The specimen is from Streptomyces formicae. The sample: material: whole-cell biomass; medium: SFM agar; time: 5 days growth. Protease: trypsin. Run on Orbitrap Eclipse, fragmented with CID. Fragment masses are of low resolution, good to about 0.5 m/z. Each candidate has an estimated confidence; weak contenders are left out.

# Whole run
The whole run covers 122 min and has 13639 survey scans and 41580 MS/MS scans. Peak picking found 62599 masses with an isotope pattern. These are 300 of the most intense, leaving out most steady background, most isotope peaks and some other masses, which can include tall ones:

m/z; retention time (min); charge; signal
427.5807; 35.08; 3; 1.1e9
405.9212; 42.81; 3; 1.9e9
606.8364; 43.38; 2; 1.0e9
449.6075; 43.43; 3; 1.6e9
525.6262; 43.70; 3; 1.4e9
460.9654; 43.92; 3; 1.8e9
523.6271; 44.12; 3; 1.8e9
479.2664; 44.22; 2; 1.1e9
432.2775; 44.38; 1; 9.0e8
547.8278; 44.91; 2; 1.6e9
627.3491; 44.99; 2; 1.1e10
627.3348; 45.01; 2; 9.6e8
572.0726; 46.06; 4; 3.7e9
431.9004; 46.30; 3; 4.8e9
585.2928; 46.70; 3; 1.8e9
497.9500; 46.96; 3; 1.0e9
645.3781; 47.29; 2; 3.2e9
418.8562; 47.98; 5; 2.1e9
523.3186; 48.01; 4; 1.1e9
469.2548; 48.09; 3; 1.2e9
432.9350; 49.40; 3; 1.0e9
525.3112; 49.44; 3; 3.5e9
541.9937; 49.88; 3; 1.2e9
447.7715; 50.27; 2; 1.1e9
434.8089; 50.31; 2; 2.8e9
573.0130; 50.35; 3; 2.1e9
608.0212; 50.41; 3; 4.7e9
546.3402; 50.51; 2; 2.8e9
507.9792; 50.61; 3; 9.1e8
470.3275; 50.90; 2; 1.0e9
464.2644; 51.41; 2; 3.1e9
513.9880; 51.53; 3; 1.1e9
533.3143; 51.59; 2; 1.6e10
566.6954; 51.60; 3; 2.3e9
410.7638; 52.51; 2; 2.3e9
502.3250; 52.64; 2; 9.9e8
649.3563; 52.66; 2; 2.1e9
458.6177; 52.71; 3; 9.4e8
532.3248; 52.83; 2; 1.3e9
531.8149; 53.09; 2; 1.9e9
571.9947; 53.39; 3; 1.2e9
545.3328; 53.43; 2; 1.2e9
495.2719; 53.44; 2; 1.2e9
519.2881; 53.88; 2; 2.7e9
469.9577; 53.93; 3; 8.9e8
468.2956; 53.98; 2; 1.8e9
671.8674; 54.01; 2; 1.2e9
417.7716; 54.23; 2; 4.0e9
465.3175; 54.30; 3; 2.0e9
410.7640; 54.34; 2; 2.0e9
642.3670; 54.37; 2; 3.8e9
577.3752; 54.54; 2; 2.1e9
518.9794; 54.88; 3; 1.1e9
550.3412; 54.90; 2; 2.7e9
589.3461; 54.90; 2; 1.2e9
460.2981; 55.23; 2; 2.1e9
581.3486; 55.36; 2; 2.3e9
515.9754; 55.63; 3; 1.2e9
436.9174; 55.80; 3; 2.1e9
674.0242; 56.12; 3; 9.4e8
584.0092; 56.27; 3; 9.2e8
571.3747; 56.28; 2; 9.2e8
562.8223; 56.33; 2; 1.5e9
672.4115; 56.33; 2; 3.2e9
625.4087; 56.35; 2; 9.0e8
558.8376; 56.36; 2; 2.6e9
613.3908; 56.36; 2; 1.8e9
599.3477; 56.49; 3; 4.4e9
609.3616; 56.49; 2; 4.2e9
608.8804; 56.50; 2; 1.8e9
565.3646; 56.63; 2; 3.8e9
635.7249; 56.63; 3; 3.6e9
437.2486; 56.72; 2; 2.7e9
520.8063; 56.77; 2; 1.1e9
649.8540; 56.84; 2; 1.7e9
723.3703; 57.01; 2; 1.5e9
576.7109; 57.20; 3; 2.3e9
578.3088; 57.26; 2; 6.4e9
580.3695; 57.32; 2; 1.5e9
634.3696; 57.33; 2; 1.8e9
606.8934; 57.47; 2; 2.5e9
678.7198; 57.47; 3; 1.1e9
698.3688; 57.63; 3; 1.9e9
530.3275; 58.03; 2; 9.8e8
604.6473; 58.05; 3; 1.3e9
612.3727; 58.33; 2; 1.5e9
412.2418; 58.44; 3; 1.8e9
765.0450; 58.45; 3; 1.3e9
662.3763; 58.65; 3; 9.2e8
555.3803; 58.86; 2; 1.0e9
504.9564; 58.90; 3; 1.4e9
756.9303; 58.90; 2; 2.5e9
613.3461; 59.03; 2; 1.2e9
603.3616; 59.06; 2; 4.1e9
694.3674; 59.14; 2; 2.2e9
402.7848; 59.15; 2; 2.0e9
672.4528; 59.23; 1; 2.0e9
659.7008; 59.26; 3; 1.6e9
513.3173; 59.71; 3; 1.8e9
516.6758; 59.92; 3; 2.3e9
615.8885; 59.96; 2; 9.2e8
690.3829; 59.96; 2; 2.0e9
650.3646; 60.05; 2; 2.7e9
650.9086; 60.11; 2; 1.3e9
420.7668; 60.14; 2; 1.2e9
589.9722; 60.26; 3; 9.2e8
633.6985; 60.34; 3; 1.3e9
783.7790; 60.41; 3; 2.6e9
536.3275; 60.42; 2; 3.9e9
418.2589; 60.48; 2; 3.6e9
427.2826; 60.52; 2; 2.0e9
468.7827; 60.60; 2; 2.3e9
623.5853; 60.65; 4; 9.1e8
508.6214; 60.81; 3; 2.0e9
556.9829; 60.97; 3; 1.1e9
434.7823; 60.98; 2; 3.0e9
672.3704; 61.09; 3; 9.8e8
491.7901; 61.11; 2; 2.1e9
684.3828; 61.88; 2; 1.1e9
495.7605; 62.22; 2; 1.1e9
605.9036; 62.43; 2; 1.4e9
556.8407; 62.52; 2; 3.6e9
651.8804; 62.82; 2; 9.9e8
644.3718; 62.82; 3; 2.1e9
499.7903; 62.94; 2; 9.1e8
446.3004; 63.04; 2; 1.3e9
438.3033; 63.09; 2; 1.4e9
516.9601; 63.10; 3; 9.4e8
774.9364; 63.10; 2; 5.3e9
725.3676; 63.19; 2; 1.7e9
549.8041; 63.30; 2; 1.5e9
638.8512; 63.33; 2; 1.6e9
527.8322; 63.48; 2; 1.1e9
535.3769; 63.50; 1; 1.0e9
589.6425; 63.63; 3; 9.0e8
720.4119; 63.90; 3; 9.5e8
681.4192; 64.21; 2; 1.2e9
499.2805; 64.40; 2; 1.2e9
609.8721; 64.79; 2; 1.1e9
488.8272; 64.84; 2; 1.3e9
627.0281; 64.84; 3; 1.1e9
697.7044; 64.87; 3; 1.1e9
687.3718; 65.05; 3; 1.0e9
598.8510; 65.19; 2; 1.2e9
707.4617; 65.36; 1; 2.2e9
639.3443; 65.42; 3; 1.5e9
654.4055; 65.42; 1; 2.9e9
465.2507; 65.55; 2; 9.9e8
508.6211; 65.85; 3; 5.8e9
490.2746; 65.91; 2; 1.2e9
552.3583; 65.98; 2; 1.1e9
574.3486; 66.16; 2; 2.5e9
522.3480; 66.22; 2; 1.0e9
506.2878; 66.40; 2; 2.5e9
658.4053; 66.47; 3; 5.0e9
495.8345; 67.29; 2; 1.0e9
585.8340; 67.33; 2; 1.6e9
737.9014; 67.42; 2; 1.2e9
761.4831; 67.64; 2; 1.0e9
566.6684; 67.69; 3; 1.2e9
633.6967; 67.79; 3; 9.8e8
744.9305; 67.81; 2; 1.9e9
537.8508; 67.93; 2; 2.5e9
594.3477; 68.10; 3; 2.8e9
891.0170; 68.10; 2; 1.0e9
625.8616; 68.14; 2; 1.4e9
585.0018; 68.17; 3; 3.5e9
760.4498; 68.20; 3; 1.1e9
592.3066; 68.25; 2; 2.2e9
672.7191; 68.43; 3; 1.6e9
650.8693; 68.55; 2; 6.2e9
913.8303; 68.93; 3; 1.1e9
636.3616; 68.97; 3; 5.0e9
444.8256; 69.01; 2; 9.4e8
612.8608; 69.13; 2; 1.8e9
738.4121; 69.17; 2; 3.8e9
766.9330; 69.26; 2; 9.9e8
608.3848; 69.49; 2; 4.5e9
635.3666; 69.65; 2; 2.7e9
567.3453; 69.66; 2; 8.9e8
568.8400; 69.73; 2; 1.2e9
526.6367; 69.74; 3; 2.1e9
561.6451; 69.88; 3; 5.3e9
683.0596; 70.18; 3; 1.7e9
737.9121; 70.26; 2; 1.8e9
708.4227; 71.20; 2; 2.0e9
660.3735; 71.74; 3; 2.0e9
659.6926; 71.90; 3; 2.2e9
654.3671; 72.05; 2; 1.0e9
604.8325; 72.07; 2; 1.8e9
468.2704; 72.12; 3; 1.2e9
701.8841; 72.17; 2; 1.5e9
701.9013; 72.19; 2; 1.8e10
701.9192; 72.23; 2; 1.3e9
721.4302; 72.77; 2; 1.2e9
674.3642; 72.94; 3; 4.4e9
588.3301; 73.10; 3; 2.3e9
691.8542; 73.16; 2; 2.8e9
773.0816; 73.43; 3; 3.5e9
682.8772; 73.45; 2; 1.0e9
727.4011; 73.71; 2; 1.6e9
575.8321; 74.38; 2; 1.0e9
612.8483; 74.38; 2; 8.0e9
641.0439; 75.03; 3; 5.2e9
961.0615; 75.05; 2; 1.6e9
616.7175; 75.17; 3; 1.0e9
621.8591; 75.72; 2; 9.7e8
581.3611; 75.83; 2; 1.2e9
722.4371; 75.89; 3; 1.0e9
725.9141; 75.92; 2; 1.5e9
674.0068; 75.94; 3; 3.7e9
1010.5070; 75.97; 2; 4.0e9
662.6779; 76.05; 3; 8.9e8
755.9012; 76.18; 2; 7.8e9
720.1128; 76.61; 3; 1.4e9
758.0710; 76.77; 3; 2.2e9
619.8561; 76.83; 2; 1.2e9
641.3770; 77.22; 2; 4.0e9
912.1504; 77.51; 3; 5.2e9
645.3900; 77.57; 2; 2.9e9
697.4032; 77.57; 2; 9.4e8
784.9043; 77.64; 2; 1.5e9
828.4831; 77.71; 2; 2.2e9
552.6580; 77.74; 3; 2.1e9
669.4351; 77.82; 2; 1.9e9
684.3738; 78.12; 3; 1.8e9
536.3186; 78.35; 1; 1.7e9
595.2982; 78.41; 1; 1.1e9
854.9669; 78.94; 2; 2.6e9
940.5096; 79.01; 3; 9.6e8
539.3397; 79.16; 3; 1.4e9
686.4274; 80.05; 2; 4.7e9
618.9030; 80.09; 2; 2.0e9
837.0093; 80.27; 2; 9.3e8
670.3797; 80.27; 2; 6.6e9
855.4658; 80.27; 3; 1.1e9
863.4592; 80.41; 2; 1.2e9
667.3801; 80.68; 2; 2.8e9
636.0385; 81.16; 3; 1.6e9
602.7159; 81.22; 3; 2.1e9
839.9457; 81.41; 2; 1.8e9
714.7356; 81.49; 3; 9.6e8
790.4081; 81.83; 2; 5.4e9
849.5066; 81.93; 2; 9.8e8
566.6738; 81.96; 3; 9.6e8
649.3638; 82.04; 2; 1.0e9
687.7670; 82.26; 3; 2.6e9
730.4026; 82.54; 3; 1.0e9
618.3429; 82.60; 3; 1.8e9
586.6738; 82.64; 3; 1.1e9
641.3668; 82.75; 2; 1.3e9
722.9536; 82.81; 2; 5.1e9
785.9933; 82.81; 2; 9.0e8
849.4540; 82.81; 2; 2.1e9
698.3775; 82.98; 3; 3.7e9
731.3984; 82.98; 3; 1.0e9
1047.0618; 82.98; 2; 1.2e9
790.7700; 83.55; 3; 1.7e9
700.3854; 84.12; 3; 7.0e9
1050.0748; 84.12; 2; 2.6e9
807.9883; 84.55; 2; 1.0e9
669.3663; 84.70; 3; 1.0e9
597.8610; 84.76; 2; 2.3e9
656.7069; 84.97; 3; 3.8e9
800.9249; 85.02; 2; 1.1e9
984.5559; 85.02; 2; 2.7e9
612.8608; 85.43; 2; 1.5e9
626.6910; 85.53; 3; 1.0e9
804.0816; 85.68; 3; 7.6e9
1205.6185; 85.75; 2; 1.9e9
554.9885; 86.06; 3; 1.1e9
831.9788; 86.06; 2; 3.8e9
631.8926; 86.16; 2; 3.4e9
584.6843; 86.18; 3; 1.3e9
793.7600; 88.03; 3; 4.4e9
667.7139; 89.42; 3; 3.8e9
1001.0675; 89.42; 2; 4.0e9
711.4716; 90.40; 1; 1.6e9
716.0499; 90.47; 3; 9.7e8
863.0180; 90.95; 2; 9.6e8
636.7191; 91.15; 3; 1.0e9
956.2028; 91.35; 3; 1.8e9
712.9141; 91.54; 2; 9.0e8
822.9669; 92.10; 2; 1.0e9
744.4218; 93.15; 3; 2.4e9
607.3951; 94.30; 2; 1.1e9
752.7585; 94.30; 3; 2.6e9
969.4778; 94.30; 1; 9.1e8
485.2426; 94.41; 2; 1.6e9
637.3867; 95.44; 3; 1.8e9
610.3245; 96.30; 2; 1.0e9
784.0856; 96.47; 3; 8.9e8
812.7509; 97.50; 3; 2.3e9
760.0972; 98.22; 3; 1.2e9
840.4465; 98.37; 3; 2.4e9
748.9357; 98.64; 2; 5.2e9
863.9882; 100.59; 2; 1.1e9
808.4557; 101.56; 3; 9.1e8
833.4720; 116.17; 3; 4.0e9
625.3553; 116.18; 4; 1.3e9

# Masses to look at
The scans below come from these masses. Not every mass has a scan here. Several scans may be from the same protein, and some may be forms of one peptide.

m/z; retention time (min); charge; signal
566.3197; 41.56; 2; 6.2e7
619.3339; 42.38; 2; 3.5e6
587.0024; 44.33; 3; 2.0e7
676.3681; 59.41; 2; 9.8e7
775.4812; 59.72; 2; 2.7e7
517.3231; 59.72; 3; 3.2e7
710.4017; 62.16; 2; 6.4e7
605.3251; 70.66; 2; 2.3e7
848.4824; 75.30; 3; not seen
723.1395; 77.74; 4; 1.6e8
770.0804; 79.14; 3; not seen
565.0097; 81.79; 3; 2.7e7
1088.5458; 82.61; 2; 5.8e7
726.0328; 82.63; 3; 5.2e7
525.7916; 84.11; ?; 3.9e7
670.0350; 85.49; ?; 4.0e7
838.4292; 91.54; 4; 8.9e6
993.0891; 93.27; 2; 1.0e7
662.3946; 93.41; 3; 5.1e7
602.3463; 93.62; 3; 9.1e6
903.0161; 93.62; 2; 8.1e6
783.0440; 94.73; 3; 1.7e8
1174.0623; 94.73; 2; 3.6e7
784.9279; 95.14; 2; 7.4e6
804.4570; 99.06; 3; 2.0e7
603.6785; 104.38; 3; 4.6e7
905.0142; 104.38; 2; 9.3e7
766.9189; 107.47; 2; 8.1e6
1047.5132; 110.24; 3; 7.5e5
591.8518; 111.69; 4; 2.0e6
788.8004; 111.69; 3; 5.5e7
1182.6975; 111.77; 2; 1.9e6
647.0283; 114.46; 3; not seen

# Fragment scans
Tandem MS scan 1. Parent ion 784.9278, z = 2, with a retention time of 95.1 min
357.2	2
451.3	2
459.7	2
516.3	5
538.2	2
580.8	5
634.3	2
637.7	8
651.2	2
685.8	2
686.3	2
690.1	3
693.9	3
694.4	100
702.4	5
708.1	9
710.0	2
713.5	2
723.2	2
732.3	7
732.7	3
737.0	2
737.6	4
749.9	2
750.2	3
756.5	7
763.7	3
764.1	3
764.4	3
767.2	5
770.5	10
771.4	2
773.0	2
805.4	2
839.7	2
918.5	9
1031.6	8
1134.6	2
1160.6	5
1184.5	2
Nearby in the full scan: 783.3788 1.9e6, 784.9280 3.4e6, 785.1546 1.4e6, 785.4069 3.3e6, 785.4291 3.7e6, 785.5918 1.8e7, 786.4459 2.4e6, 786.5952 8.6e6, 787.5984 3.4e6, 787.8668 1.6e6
Call: [TMTpro]-EAAQTLLENLY, probability 90%
Peaks accounted for: 538.2 (y4), 634.3 (y5-NH3), 651.2 (y5), 686.3 (b4-H2O), 805.4 (b5), 918.5 (b6), 1031.6 (b7), 1160.6 (b8)

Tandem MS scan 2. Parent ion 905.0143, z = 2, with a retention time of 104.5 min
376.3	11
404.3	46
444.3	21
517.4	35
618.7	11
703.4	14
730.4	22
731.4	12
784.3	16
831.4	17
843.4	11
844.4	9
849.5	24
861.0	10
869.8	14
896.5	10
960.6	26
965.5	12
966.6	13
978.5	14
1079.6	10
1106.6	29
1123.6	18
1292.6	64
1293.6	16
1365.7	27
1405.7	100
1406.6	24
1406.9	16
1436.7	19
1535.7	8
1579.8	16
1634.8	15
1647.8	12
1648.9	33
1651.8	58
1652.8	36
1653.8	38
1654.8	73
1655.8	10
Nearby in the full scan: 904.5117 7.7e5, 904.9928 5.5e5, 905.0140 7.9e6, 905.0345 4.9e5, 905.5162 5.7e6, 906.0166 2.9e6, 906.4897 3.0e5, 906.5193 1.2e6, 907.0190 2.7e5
Call: [TMTpro]-VIWQEYLEAVVR, probability 99%
Peaks accounted for: 376.3 (a1), 404.3 (b1), 444.3 (y4), 517.4 (b2), 703.4 (b3 or y11 2+), 831.4 (b4 or y7-H2O), 849.5 (y7), 960.6 (b5), 978.5 (y8), 1106.6 (y9), 1123.6 (b6), 1292.6 (y10), 1293.6 (y10 13C), 1365.7 (b8), 1405.7 (y11), 1406.6 (y11 13C), 1436.7 (b9), 1535.7 (b10), 1634.8 (b11)

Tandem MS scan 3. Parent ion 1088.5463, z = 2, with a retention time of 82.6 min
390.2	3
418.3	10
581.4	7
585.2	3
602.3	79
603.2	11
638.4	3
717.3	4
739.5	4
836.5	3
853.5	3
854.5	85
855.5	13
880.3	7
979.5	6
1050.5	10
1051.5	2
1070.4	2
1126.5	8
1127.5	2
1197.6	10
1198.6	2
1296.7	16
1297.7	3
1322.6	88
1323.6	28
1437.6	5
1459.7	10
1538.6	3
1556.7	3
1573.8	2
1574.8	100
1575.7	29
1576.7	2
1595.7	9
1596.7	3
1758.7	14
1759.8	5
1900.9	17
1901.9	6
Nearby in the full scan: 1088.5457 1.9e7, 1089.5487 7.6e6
Call: [TMTpro]-LYGTDPVFVYDPNDTR, probability 99%
Peaks accounted for: 390.2 (a1), 418.3 (b1), 581.4 (b2), 585.2 (y5-NH3), 602.3 (y5), 603.2 (y5 13C), 638.4 (b3), 717.3 (y6), 739.5 (b4), 836.5 (b5-H2O), 854.5 (b5), 855.5 (b5 13C), 880.3 (y7), 979.5 (y8), 1050.5 (b7), 1051.5 (b7 13C), 1126.5 (y9), 1127.5 (y9 13C), 1197.6 (b8), 1198.6 (b8 13C), 1296.7 (b9), 1297.7 (b9 13C), 1322.6 (y11), 1323.6 (y11 13C), 1437.6 (y12), 1459.7 (b10), 1538.6 (y13), 1556.7 (b11-H2O), 1574.8 (b11), 1575.7 (b11 13C), 1595.7 (y14), 1596.7 (y14 13C), 1758.7 (y15), 1759.8 (y15 13C), 1900.9 (b14), 1901.9 (b14 13C)

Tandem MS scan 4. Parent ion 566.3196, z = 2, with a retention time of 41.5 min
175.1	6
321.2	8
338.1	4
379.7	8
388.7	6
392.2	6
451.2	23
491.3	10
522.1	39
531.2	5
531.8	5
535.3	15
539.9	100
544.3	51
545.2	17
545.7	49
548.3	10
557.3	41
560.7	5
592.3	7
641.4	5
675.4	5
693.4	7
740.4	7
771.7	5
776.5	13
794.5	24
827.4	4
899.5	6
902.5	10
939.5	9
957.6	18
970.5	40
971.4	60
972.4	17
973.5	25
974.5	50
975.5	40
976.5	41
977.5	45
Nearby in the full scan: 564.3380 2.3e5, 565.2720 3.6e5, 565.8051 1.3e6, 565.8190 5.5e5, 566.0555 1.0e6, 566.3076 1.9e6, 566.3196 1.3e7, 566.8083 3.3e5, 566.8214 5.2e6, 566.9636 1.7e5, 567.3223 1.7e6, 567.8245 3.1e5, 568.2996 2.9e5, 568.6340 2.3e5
Call: [TMTpro]-SVTTTYR, probability 99%
Peaks accounted for: 175.1 (y1), 338.1 (y2), 392.2 (b1), 491.3 (b2), 557.3 (parent-H2O 2+), 592.3 (b3), 641.4 (y5), 675.4 (b4-H2O), 693.4 (b4), 740.4 (y6), 776.5 (b5-H2O), 794.5 (b5), 939.5 (b6-H2O), 957.6 (b6)

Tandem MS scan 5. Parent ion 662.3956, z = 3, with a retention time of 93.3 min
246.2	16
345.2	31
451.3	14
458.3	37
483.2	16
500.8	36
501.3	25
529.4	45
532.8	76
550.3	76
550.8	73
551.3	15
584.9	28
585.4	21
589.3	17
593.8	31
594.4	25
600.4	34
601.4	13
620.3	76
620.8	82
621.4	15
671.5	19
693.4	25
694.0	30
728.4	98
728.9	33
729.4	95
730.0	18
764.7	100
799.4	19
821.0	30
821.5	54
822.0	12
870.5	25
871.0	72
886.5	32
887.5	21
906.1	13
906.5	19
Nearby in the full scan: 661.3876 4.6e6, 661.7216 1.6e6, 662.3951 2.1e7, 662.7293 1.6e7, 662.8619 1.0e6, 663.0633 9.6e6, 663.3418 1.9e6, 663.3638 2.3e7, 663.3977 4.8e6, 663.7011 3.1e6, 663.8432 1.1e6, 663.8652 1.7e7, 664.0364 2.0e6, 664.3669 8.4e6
Call: [TMTpro]-TPVILDGVSAGAAALVAR, probability 99%
Peaks accounted for: 246.2 (y2), 345.2 (y3), 458.3 (y4), 529.4 (y5), 584.9 (b9-H2O 2+), 593.8 (b9 2+), 600.4 (y6), 601.4 (y6 13C), 620.3 (b10-H2O 2+), 671.5 (y7), 693.4 (b12 2+), 728.4 (y8), 728.9 (b13 2+), 764.7 (b14 2+), 799.4 (y9), 821.0 (b15 2+), 871.0 (b16 2+), 886.5 (y10), 887.5 (y10 13C), 906.5 (b17 2+)

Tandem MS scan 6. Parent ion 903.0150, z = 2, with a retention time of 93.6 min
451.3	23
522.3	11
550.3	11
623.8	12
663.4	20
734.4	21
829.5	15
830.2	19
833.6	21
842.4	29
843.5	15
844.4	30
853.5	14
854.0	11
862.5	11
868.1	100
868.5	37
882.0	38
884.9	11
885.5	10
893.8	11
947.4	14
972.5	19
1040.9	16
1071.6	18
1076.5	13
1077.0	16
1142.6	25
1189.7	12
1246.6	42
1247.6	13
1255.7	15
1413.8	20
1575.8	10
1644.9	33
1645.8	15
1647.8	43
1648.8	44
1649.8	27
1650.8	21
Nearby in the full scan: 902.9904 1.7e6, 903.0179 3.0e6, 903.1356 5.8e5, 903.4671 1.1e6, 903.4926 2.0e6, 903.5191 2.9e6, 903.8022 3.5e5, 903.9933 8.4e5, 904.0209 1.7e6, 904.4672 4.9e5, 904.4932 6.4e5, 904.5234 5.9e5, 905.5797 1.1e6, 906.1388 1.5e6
Call: [TMTpro]-SSALAVENLWLAAR, probability 99%
Peaks accounted for: 451.3 (a2), 522.3 (a3), 550.3 (b3), 663.4 (b4), 734.4 (b5), 833.6 (b6), 893.8 (parent-H2O 2+), 972.5 (y8), 1071.6 (y9), 1076.5 (b8), 1142.6 (y10), 1189.7 (b9), 1255.7 (y11), 1413.8 (y13)

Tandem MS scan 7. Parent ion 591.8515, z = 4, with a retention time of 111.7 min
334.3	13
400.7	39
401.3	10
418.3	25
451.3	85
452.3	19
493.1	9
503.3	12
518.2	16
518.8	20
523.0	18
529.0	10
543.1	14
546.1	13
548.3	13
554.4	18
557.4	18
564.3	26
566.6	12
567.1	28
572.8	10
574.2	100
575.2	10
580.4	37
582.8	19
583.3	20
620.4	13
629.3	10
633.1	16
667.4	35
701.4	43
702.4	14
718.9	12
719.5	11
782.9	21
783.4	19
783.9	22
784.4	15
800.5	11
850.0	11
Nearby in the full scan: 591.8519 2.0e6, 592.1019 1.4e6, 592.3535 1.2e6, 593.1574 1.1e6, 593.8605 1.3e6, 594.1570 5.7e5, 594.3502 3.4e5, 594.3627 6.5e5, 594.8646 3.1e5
Call: [TMTpro]-IPADVQDTLITILSEK[TMTpro], probability 99%
Peaks accounted for: 334.3 (y3 2+), 418.3 (b1), 451.3 (y1), 452.3 (y1 13C), 554.4 (y7 2+), 572.8 (b8 2+), 580.4 (y2), 629.3 (b9 2+), 667.4 (y3), 701.4 (b4), 702.4 (b4 13C), 718.9 (y10 2+), 782.9 (y11 2+), 800.5 (b5)

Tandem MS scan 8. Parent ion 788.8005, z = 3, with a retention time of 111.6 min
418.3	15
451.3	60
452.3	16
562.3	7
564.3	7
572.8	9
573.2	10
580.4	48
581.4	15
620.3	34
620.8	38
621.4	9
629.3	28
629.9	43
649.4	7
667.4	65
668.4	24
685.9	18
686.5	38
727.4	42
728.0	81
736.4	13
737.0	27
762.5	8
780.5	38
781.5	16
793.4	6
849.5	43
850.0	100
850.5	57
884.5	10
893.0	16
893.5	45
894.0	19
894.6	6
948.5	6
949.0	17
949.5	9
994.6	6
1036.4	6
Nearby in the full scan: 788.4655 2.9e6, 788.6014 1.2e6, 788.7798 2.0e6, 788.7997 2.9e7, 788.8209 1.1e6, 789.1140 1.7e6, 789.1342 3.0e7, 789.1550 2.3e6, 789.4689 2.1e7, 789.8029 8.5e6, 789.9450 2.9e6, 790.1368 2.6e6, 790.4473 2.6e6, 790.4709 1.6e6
The same neutral mass as scan 7, at another charge and at about the same time. Recurring here: scan 7's b1, b8 2+, b9 2+, y1, y2 and y3.
Call: [TMTpro]-IPADVQDTLITILSEK[TMTpro], probability 90%
Peaks accounted for: 418.3 (b1), 451.3 (y1), 452.3 (y1 13C), 562.3 (y2-H2O), 573.2 (b8 2+), 580.4 (y2), 581.4 (y2 13C), 620.3 (b9-H2O 2+), 629.3 (b9 2+), 649.4 (y3-H2O), 667.4 (y3), 668.4 (y3 13C), 685.9 (b10 2+), 727.4 (b11-H2O 2+), 736.4 (b11 2+), 762.5 (y4-H2O), 780.5 (y4), 781.5 (y4 13C), 850.0 (b13 2+), 893.0 (b14 2+), 948.5 (b15-H2O 2+), 994.6 (y6)

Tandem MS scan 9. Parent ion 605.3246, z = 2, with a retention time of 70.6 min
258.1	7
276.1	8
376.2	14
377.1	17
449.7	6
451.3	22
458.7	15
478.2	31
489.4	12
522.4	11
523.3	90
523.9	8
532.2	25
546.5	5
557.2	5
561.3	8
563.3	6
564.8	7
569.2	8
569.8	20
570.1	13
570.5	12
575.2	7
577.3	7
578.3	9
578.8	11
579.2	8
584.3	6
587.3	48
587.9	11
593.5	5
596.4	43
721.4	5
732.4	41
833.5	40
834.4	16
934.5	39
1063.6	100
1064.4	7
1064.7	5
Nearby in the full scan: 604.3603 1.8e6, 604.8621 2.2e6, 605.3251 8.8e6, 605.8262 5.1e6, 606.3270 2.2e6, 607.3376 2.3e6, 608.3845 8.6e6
Call: [TMTpro]-ALGWTTEQ, probability 99%
Peaks accounted for: 258.1 (y2-H2O), 276.1 (y2), 376.2 (b1), 377.1 (y3), 478.2 (y4), 489.4 (b2), 546.5 (b3), 596.4 (parent-H2O 2+), 721.4 (y6), 732.4 (b4), 833.5 (b5), 834.4 (y7), 934.5 (b6), 1063.6 (b7), 1064.4 (b7 13C)

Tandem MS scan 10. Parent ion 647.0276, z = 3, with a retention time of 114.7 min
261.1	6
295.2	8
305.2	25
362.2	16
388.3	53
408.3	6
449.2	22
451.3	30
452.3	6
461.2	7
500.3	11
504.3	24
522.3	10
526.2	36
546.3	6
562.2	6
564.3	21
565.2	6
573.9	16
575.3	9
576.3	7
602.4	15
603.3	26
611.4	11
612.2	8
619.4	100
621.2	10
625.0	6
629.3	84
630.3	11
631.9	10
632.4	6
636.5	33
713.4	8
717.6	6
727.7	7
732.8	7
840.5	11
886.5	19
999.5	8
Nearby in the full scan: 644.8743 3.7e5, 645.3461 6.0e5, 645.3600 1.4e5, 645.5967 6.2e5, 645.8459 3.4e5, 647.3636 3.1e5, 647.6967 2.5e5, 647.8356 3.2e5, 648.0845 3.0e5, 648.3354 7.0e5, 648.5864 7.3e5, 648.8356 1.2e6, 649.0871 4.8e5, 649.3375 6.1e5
Call: no reliable match

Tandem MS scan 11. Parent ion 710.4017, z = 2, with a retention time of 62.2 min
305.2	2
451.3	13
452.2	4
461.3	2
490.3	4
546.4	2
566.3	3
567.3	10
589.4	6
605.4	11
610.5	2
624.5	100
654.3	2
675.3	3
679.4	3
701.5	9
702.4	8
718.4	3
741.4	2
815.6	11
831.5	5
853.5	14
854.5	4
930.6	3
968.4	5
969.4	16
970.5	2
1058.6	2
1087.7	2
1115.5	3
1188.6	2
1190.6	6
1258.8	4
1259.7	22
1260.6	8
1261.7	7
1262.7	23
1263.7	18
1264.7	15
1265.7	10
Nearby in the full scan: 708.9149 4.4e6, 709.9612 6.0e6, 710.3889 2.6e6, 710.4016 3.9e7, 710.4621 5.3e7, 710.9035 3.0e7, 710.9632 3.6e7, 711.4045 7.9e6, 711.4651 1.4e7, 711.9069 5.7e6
Call: [TMTpro]-FDSSIDK[TMTpro], probability 99%
Peaks accounted for: 451.3 (y1), 452.2 (b1), 566.3 (y2), 567.3 (b2), 654.3 (b3), 679.4 (y3), 701.5 (parent-H2O 2+), 741.4 (b4), 853.5 (y5), 854.5 (b5), 968.4 (y6), 969.4 (b6), 970.5 (b6 13C)

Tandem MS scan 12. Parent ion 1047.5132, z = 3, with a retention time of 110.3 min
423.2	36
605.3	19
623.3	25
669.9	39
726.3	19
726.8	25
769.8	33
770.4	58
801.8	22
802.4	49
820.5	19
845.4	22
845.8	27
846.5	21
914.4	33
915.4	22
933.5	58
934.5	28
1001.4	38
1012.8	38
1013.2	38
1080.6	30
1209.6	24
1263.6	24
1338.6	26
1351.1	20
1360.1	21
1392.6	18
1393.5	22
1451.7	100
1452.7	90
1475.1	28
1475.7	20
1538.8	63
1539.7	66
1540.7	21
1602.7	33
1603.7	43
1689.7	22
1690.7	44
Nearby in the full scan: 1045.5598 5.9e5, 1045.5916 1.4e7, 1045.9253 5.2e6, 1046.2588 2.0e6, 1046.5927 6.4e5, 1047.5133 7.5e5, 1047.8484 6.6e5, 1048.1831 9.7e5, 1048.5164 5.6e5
Call: [TMTpro]-SGLEEIFEEISPIEDFSGSM[Oxidation]SLTFR, probability 99%
Peaks accounted for: 423.2 (y3), 605.3 (y5-H2O or b8 2+), 623.3 (y5), 669.9 (b9 2+), 726.3 (b10 2+), 769.8 (b11 2+), 770.4 (y6), 801.8 (y14 2+), 820.5 (b5), 845.8 (y15 2+), 914.4 (y8), 933.5 (b6), 934.5 (b6 13C), 1001.4 (y9), 1080.6 (b7), 1209.6 (b8), 1263.6 (y11), 1338.6 (b9), 1351.1 (b22-H2O 2+ or b22-NH3 2+), 1360.1 (b22 2+), 1392.6 (y12), 1451.7 (b10), 1452.7 (b10 13C), 1475.1 (b24-H2O 2+ or b24-NH3 2+), 1538.8 (b11), 1539.7 (b11 13C), 1602.7 (y14), 1689.7 (y15)

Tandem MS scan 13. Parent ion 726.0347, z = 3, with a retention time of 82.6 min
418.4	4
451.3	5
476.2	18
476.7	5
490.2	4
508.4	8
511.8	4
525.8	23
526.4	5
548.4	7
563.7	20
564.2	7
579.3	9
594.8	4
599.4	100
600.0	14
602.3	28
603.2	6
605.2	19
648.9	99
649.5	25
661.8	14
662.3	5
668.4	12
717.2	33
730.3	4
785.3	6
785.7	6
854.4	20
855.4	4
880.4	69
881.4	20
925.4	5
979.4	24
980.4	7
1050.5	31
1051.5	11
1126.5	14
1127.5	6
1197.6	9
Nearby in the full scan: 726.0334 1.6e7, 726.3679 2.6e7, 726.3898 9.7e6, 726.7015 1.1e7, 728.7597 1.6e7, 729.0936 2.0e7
The same neutral mass as scan 3, in a different charge state and at about the same time. Recurring here: scan 3's b5, b7, b8, y5, y6, y7, y8 and y9.
Call: [TMTpro]-LYGTDPVFVYDPNDTR, probability 90%
Peaks accounted for: 418.4 (b1), 476.2 (b6 2+), 490.2 (y8 2+), 525.8 (b7 2+), 563.7 (y9 2+), 599.4 (b8 2+), 602.3 (y5), 603.2 (y5 13C), 648.9 (b9 2+), 661.8 (y11 2+), 717.2 (y6), 730.3 (b10 2+), 854.4 (b5), 855.4 (b5 13C), 880.4 (y7), 881.4 (y7 13C), 979.4 (y8), 980.4 (y8 13C), 1050.5 (b7), 1051.5 (b7 13C), 1126.5 (y9), 1127.5 (y9 13C), 1197.6 (b8)

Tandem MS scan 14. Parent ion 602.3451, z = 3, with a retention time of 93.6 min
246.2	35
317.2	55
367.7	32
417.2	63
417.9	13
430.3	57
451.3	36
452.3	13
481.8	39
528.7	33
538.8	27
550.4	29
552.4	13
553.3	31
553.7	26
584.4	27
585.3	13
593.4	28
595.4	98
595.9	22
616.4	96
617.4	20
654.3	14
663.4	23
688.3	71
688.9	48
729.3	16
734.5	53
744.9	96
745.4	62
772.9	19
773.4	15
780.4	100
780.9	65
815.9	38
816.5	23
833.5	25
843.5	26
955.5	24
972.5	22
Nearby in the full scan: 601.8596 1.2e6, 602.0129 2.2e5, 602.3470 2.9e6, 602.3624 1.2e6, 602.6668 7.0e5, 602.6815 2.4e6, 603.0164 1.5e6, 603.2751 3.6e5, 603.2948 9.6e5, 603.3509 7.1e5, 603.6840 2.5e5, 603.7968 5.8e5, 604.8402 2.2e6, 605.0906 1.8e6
The same neutral mass as scan 6, in a different charge state and at about the same time. The peaks in common include that scan's b3, b4, b5, b6 and y8.
Call: [TMTpro]-SSALAVENLWLAAR, probability 99%
Peaks accounted for: 246.2 (y2), 317.2 (y3), 430.3 (y4), 451.3 (a2), 481.8 (b7 2+), 538.8 (b8 2+), 550.4 (b3), 595.4 (b9 2+), 616.4 (y5), 617.4 (y5 13C), 663.4 (b4), 688.3 (b10 2+), 729.3 (y6), 734.5 (b5), 744.9 (b11 2+), 780.4 (b12 2+), 815.9 (b13 2+), 833.5 (b6), 843.5 (y7), 955.5 (y8-NH3), 972.5 (y8)

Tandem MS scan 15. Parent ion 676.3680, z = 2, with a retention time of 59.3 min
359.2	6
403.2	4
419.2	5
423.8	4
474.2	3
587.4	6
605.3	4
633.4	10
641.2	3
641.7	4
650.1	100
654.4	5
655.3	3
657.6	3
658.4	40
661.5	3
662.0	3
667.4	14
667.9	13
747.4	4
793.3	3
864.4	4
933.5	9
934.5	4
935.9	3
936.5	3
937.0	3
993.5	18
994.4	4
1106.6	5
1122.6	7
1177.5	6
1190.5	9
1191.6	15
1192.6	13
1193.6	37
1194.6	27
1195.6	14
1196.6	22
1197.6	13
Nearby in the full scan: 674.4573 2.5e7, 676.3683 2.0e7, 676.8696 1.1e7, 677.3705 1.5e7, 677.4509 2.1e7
Call: [TMTpro]-NWSTAEIAR, probability 99%
Peaks accounted for: 359.2 (y3), 419.2 (b1), 587.4 (b2-H2O), 605.3 (b2), 667.4 (parent-H2O 2+), 747.4 (y7), 793.3 (b4), 864.4 (b5), 933.5 (y8), 934.5 (y8 13C), 993.5 (b6), 994.4 (b6 13C), 1106.6 (b7), 1177.5 (b8)

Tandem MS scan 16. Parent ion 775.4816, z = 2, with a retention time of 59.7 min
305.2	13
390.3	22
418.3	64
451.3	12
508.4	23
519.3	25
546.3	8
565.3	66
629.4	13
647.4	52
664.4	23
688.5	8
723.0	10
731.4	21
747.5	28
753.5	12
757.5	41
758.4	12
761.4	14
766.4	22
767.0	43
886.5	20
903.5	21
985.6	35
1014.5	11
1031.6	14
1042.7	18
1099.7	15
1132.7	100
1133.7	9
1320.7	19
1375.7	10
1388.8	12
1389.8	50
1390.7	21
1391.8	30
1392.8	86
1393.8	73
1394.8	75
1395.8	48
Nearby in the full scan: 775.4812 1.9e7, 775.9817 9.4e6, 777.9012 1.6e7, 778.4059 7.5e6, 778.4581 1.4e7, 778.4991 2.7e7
Call: [TMTpro]-ITQQPLGGK[TMTpro], probability 99%
Peaks accounted for: 390.3 (a1), 418.3 (b1), 451.3 (y1), 508.4 (y2), 519.3 (b2), 565.3 (y3), 629.4 (b3-H2O), 647.4 (b3), 747.5 (a4), 757.5 (b4-H2O or y5-H2O), 767.0 (parent-H2O 2+), 886.5 (y6-NH3), 903.5 (y6), 985.6 (b6), 1031.6 (y7), 1042.7 (b7), 1099.7 (b8), 1132.7 (y8), 1133.7 (y8 13C)

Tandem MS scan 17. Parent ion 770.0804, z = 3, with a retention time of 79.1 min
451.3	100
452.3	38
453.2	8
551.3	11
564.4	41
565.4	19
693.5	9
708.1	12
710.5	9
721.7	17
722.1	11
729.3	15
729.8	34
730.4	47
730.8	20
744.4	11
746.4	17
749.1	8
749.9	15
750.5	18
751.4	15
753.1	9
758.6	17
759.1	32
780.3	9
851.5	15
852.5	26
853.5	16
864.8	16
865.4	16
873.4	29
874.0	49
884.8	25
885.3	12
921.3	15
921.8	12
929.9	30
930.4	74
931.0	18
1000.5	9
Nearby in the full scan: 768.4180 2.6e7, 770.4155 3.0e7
Call: [TMTpro]-FVTAEFTNNETGEIK[TMTpro], probability 99%
Peaks accounted for: 451.3 (y1), 551.3 (b2), 564.4 (y2), 565.4 (y2 13C), 693.5 (y3), 729.8 (b10 2+), 750.5 (y4), 851.5 (y5), 852.5 (b5), 853.5 (b5 13C), 929.9 (b14 2+)

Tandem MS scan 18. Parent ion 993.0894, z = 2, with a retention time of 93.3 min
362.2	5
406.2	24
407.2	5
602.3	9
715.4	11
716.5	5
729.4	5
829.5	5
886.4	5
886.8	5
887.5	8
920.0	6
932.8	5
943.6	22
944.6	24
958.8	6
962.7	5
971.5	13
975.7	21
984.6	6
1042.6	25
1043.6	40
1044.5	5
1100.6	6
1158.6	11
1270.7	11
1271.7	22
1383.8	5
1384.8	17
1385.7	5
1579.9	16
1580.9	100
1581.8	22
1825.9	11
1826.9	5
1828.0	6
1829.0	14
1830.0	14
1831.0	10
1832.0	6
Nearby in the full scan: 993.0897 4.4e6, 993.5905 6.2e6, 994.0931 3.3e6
Call: [TMTpro]-TPVILDGVSAGAAALVAR, probability 90%
Peaks accounted for: 406.2 (b1), 407.2 (b1 13C), 602.3 (b3), 715.4 (b4), 716.5 (b4 13C), 886.4 (y10), 943.6 (b6), 1042.6 (y12), 1158.6 (a9), 1270.7 (y14), 1383.8 (y15), 1385.7 (b12), 1579.9 (y17)

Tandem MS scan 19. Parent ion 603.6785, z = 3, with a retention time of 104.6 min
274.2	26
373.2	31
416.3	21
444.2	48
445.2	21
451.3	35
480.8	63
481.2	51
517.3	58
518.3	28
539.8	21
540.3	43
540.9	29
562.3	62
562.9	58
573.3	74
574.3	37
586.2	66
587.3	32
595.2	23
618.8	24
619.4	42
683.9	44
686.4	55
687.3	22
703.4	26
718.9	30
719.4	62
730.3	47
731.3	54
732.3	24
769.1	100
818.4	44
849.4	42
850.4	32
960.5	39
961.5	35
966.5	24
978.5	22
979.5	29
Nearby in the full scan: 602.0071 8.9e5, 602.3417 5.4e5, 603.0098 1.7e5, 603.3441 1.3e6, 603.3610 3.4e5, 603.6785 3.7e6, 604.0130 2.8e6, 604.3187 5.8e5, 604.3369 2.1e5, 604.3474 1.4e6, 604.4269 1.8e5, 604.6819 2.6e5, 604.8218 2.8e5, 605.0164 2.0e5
The same neutral mass as scan 2, at another charge and at about the same time. Shared peaks include scan 2's b2, b5, y4, y7 and y8.
Call: [TMTpro]-VIWQEYLEAVVR, probability 99%
Peaks accounted for: 274.2 (y2), 373.2 (y3), 416.3 (y7-H2O 2+ or b4 2+), 444.2 (y4), 517.3 (b2), 562.3 (b6 2+), 573.3 (y5), 574.3 (y5 13C), 618.8 (b7 2+), 686.4 (y6), 687.3 (y6 13C), 703.4 (b3), 719.4 (b9 2+), 818.4 (b11 2+), 849.4 (y7), 960.5 (b5), 978.5 (y8)

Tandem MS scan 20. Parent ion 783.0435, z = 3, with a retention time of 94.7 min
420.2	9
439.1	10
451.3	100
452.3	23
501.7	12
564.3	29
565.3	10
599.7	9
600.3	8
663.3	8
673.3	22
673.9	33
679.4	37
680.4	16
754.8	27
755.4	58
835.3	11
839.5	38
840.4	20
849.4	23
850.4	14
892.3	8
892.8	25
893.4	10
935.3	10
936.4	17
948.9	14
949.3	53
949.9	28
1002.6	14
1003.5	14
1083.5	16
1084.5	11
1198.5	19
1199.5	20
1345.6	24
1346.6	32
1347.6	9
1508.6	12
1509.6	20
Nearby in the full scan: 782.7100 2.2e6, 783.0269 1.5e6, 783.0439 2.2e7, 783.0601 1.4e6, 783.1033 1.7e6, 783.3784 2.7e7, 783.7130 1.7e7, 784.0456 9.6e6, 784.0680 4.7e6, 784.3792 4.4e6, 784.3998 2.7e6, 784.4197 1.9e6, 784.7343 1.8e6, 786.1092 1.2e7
Call: [TMTpro]-EGGDWSFDFYC[Carbamidomethyl]DLK[TMTpro], probability 99%
Peaks accounted for: 420.2 (y4 2+), 451.3 (y1), 452.3 (y1 13C), 501.7 (y5 2+), 564.3 (y2), 565.3 (y2 13C), 599.7 (b8 2+), 663.3 (b4), 673.3 (b9 2+), 679.4 (y3), 680.4 (y3 13C), 754.8 (b10 2+), 835.3 (b11 2+), 839.5 (y4), 840.4 (y4 13C), 849.4 (b5), 850.4 (b5 13C), 892.8 (b12 2+), 936.4 (b6), 949.3 (b13 2+), 1002.6 (y5), 1083.5 (b7), 1084.5 (b7 13C), 1198.5 (b8), 1345.6 (b9), 1508.6 (b10)

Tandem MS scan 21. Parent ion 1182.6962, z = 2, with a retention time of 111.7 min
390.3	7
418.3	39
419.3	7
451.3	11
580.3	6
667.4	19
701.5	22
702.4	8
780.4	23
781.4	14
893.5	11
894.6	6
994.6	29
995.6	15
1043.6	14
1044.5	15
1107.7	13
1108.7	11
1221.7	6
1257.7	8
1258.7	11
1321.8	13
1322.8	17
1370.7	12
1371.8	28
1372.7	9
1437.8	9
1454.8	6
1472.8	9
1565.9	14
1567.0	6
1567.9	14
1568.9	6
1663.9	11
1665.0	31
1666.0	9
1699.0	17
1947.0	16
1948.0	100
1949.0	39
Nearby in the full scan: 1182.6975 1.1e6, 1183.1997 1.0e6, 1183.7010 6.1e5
The same neutral mass as scan 7, at another charge and at about the same time. Recurring here: that scan's b1, b4, y1, y2 and y3.
Call: [TMTpro]-IPADVQDTLITILSEK[TMTpro], probability 99%
Peaks accounted for: 390.3 (a1), 418.3 (b1), 419.3 (b1 13C), 451.3 (y1), 580.3 (y2), 667.4 (y3), 701.5 (b4), 702.4 (b4 13C), 780.4 (y4), 781.4 (y4 13C), 893.5 (y5), 894.6 (y5 13C), 994.6 (y6), 995.6 (y6 13C), 1043.6 (b7), 1107.7 (y7), 1108.7 (y7 13C), 1257.7 (b9), 1321.8 (y9), 1370.7 (b10), 1454.8 (b11-NH3), 1567.9 (b12-NH3), 1568.9 (b12-NH3 13C), 1663.9 (y12), 1947.0 (y15)

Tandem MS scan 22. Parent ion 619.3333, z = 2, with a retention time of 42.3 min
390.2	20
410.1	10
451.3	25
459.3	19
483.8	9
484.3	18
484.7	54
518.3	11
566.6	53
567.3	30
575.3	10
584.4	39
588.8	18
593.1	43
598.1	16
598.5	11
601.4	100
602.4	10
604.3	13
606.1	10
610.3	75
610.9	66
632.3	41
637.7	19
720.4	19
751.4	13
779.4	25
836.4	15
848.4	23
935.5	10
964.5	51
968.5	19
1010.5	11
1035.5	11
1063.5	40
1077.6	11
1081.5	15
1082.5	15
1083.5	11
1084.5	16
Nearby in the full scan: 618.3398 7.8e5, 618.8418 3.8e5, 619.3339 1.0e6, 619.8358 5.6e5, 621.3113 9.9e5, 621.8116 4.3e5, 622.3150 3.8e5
Call: no confident match

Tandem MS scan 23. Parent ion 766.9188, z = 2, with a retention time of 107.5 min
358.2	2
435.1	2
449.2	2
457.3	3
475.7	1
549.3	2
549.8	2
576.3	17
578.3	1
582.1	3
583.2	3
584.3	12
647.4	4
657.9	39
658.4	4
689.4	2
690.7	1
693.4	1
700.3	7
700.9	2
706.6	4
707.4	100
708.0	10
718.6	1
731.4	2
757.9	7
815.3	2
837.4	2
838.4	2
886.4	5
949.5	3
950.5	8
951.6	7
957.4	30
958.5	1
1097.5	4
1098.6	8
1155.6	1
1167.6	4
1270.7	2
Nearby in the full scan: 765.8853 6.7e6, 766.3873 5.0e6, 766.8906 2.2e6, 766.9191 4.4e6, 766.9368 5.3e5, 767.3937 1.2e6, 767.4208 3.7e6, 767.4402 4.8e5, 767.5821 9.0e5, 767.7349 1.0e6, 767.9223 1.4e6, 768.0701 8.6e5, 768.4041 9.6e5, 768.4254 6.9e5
Call: [TMTpro]-DFTFAAPLFVT, probability 90%
Peaks accounted for: 549.3 (b2-H2O), 576.3 (y5), 647.4 (y6), 700.3 (y7-H2O), 757.9 (parent-H2O 2+), 886.4 (b5), 957.4 (b6), 958.5 (b6 13C), 1167.6 (b8)

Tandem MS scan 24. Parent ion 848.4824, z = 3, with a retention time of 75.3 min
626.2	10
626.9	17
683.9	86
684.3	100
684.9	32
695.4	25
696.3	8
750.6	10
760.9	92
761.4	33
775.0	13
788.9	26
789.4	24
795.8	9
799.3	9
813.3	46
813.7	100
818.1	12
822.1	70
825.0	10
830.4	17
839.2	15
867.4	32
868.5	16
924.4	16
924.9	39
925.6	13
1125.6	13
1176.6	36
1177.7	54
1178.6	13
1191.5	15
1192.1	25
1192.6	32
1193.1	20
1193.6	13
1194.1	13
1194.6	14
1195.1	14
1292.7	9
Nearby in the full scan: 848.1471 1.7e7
Call: unknown

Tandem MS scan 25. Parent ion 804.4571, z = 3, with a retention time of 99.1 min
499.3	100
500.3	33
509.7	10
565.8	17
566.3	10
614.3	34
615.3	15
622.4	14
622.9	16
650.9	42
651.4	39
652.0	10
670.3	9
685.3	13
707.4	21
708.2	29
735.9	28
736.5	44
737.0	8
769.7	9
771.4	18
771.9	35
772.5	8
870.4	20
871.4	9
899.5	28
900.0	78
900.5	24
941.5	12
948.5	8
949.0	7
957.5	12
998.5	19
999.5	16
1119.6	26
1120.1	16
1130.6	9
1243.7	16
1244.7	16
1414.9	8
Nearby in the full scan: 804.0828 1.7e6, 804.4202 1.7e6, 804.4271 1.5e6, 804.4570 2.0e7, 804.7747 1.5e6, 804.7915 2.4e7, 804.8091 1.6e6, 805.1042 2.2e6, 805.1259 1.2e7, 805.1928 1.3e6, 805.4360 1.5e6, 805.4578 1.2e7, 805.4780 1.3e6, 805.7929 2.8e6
Call: [TMTpro]-INSGDLLLLGLGAANADPQVR, probability 90%
Peaks accounted for: 499.3 (y4), 500.3 (y4 13C), 565.8 (b8 2+), 614.3 (y5), 615.3 (y5 13C), 622.4 (b9 2+), 650.9 (b10 2+), 685.3 (y6), 707.4 (b11 2+), 735.9 (b12 2+), 771.9 (b13 2+), 870.4 (y8), 871.4 (y8 13C), 900.0 (b16 2+), 941.5 (y9), 949.0 (b17-NH3 2+), 957.5 (b17 2+), 998.5 (y10), 1119.6 (b20 2+), 1130.6 (b8), 1243.7 (b9)

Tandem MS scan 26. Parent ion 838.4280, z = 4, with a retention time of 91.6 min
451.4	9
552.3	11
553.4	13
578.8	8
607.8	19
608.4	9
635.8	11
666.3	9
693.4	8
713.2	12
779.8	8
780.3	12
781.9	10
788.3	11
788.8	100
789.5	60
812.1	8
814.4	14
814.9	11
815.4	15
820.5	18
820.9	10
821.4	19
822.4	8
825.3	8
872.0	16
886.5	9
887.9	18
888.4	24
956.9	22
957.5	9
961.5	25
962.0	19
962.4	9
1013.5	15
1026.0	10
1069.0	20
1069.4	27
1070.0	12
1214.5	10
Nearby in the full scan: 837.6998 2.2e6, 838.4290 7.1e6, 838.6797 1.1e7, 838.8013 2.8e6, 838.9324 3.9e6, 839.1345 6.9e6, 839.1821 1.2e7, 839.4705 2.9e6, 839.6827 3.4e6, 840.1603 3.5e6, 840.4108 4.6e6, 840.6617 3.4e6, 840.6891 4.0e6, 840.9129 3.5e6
Call: [TMTpro]-EFFGTSQLSQFM[Oxidation]DQNNPLSGLTHK[TMTpro], probability 90%
Peaks accounted for: 451.4 (y1), 553.4 (a2), 578.8 (y8 2+), 693.4 (y10 2+), 713.2 (y16 3+), 788.8 (b11 2+), 814.4 (y12 2+), 886.5 (b5), 888.4 (y13 2+), 961.5 (y14 2+), 1026.0 (y15 2+), 1069.4 (y16 2+), 1214.5 (b8)

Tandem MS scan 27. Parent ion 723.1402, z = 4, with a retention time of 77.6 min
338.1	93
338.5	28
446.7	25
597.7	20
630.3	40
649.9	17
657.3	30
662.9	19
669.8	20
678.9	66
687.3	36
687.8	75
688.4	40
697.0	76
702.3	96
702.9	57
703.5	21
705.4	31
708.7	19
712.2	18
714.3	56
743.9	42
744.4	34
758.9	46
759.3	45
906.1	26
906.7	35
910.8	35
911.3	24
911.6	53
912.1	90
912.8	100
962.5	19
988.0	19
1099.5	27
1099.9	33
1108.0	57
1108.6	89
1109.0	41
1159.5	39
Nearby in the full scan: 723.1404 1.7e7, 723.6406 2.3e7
Call: [TMTpro]-RVDQLGTSLELPTGPEGFDEIRR, probability 90%
Peaks accounted for: 338.5 (b3 2+), 446.7 (y7 2+), 657.3 (b3-H2O), 687.8 (y12 2+), 688.4 (y5), 702.3 (b10 2+), 743.9 (y13 2+), 758.9 (b11 2+), 906.1 (b22 3+), 988.0 (y18 2+), 1099.5 (y20-H2O 2+ or y20-NH3 2+), 1108.6 (y20 2+), 1159.5 (b19 2+)

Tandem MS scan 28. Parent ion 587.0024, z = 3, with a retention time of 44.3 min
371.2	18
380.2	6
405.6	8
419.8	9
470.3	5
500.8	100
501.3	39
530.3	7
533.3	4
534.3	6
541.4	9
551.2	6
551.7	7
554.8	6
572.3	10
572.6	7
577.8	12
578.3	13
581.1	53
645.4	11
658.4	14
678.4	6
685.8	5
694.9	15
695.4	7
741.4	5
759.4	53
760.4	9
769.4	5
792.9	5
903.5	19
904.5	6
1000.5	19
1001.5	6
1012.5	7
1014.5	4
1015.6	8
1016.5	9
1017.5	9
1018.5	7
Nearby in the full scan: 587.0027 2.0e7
Call: [TMTpro]-GPAGATPPQHAVPVR, probability 99%
Peaks accounted for: 371.2 (y3), 419.8 (b7-H2O 2+), 470.3 (y4), 500.8 (y9 2+), 530.3 (b3), 541.4 (y5 or b9 2+), 577.8 (y11-H2O 2+), 581.1 (parent-H2O 3+), 645.4 (b11 2+), 658.4 (b5), 678.4 (y6), 694.9 (b12 2+), 741.4 (b6-H2O), 759.4 (b6), 760.4 (b6 13C), 792.9 (b14 2+), 903.5 (y8), 904.5 (y8 13C), 1000.5 (y9), 1001.5 (y9 13C)

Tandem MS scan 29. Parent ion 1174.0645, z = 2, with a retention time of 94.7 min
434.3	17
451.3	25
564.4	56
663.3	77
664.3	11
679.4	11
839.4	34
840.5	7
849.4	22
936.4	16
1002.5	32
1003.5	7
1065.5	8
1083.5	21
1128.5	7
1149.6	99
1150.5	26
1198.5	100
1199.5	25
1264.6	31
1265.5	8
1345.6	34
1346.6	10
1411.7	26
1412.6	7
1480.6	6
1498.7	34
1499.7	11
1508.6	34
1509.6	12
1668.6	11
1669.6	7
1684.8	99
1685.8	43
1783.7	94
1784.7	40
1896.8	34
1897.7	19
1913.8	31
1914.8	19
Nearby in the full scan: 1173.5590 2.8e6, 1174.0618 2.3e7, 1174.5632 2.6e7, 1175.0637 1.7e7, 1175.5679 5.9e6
The same neutral mass as scan 20, at another charge and at about the same time. Shared peaks include scan 20's b8, b9, b10, y1, y2, y3, y4 and y5.
Call: [TMTpro]-EGGDWSFDFYC[Carbamidomethyl]DLK[TMTpro], probability 99%
Peaks accounted for: 434.3 (b1 or y1-NH3), 451.3 (y1), 564.4 (y2), 663.3 (b4), 664.3 (b4 13C), 679.4 (y3), 839.4 (y4), 840.5 (y4 13C), 849.4 (b5), 936.4 (b6), 1002.5 (y5), 1003.5 (y5 13C), 1065.5 (b7-H2O), 1083.5 (b7), 1149.6 (y6), 1150.5 (y6 13C), 1198.5 (b8), 1199.5 (b8 13C), 1264.6 (y7), 1265.5 (y7 13C), 1345.6 (b9), 1346.6 (b9 13C), 1411.7 (y8), 1412.6 (y8 13C), 1498.7 (y9), 1499.7 (y9 13C), 1508.6 (b10), 1509.6 (b10 13C), 1668.6 (b11), 1669.6 (b11 13C), 1684.8 (y10), 1685.8 (y10 13C), 1783.7 (b12), 1784.7 (b12 13C), 1896.8 (b13), 1897.7 (b13 13C), 1913.8 (y13), 1914.8 (y13 13C)

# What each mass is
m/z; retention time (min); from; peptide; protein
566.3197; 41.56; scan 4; [TMTpro]-SVTTTYR; SAM-dependent methyltransferase (A0A291Q2J1)
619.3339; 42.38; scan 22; unknown; -
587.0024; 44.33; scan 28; [TMTpro]-GPAGATPPQHAVPVR; cobT
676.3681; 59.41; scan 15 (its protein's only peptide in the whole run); [TMTpro]-NWSTAEIAR; Flavodoxin (A0A291QL31) (rests on one peptide)
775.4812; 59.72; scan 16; [TMTpro]-ITQQPLGGK[TMTpro]; rpoB
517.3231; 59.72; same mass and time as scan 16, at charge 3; [TMTpro]-ITQQPLGGK[TMTpro]; rpoB
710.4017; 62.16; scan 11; [TMTpro]-FDSSIDK[TMTpro]; rpoB
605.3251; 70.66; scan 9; [TMTpro]-ALGWTTEQ; rpoB
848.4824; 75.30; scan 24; unknown; -
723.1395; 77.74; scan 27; [TMTpro]-RVDQLGTSLELPTGPEGFDEIRR; ATPase dynein-related AAA domain-containing protein (A0A291QE66)
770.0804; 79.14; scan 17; [TMTpro]-FVTAEFTNNETGEIK[TMTpro]; rpoB
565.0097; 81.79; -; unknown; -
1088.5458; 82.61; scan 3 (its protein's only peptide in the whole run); [TMTpro]-LYGTDPVFVYDPNDTR; Kinase protein (A0A291QIF5) (rests on one peptide)
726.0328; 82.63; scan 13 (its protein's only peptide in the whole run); [TMTpro]-LYGTDPVFVYDPNDTR; Kinase protein (A0A291QIF5) (rests on one peptide)
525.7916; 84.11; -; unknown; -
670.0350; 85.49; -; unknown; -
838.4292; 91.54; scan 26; [TMTpro]-EFFGTSQLSQFM[Oxidation]DQNNPLSGLTHK[TMTpro]; rpoB
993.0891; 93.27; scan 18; [TMTpro]-TPVILDGVSAGAAALVAR; cobT
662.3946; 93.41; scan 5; [TMTpro]-TPVILDGVSAGAAALVAR; cobT
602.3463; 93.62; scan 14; [TMTpro]-SSALAVENLWLAAR; cobT
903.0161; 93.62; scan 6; [TMTpro]-SSALAVENLWLAAR; cobT
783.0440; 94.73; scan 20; [TMTpro]-EGGDWSFDFYC[Carbamidomethyl]DLK[TMTpro]; 5-carboxymethyl-2-hydroxymuconate semialdehyde dehydrogenase (A0A291Q7U1)
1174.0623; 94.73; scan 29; [TMTpro]-EGGDWSFDFYC[Carbamidomethyl]DLK[TMTpro]; 5-carboxymethyl-2-hydroxymuconate semialdehyde dehydrogenase (A0A291Q7U1)
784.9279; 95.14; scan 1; [TMTpro]-EAAQTLLENLY; rpoB
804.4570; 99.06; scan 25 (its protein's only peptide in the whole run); [TMTpro]-INSGDLLLLGLGAANADPQVR; Putative cytochrome P450 (A0A291QAW5) (rests on one peptide)
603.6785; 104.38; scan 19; [TMTpro]-VIWQEYLEAVVR; ATPase dynein-related AAA domain-containing protein (A0A291QE66)
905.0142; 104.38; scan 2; [TMTpro]-VIWQEYLEAVVR; ATPase dynein-related AAA domain-containing protein (A0A291QE66)
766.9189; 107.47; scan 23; [TMTpro]-DFTFAAPLFVT; rpoB
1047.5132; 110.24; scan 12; [TMTpro]-SGLEEIFEEISPIEDFSGSM[Oxidation]SLTFR; rpoB
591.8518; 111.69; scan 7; [TMTpro]-IPADVQDTLITILSEK[TMTpro]; ATPase dynein-related AAA domain-containing protein (A0A291QE66)
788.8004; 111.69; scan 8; [TMTpro]-IPADVQDTLITILSEK[TMTpro]; ATPase dynein-related AAA domain-containing protein (A0A291QE66)
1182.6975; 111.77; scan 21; [TMTpro]-IPADVQDTLITILSEK[TMTpro]; ATPase dynein-related AAA domain-containing protein (A0A291QE66)
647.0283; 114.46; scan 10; unknown; -

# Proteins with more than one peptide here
- Scans 1, 9, 11, 12, 16, 17, 23 and 26: 8 peptides of DNA-directed RNA polymerase subunit beta (rpoB, A0A291QE99). These scans cover residues 72-96, 114-136, 175-181, 228-235, 278-288, 415-438 and 1037-1045 of its 1161 residues.
- Scans 2, 7, 8, 19, 21 and 27: 3 peptides of ATPase dynein-related AAA domain-containing protein (KY5_4894, A0A291QE66). These scans cover residues 192-207, 269-291 and 364-375 of its 392 residues.
- Scans 5, 6, 14, 18 and 28: 3 peptides of Nicotinate-nucleotide--dimethylbenzimidazole phosphoribosyltransferase (cobT, A0A291Q4C2). These scans cover residues 181-195, 920-933 and 1270-1287 of its 1361 residues.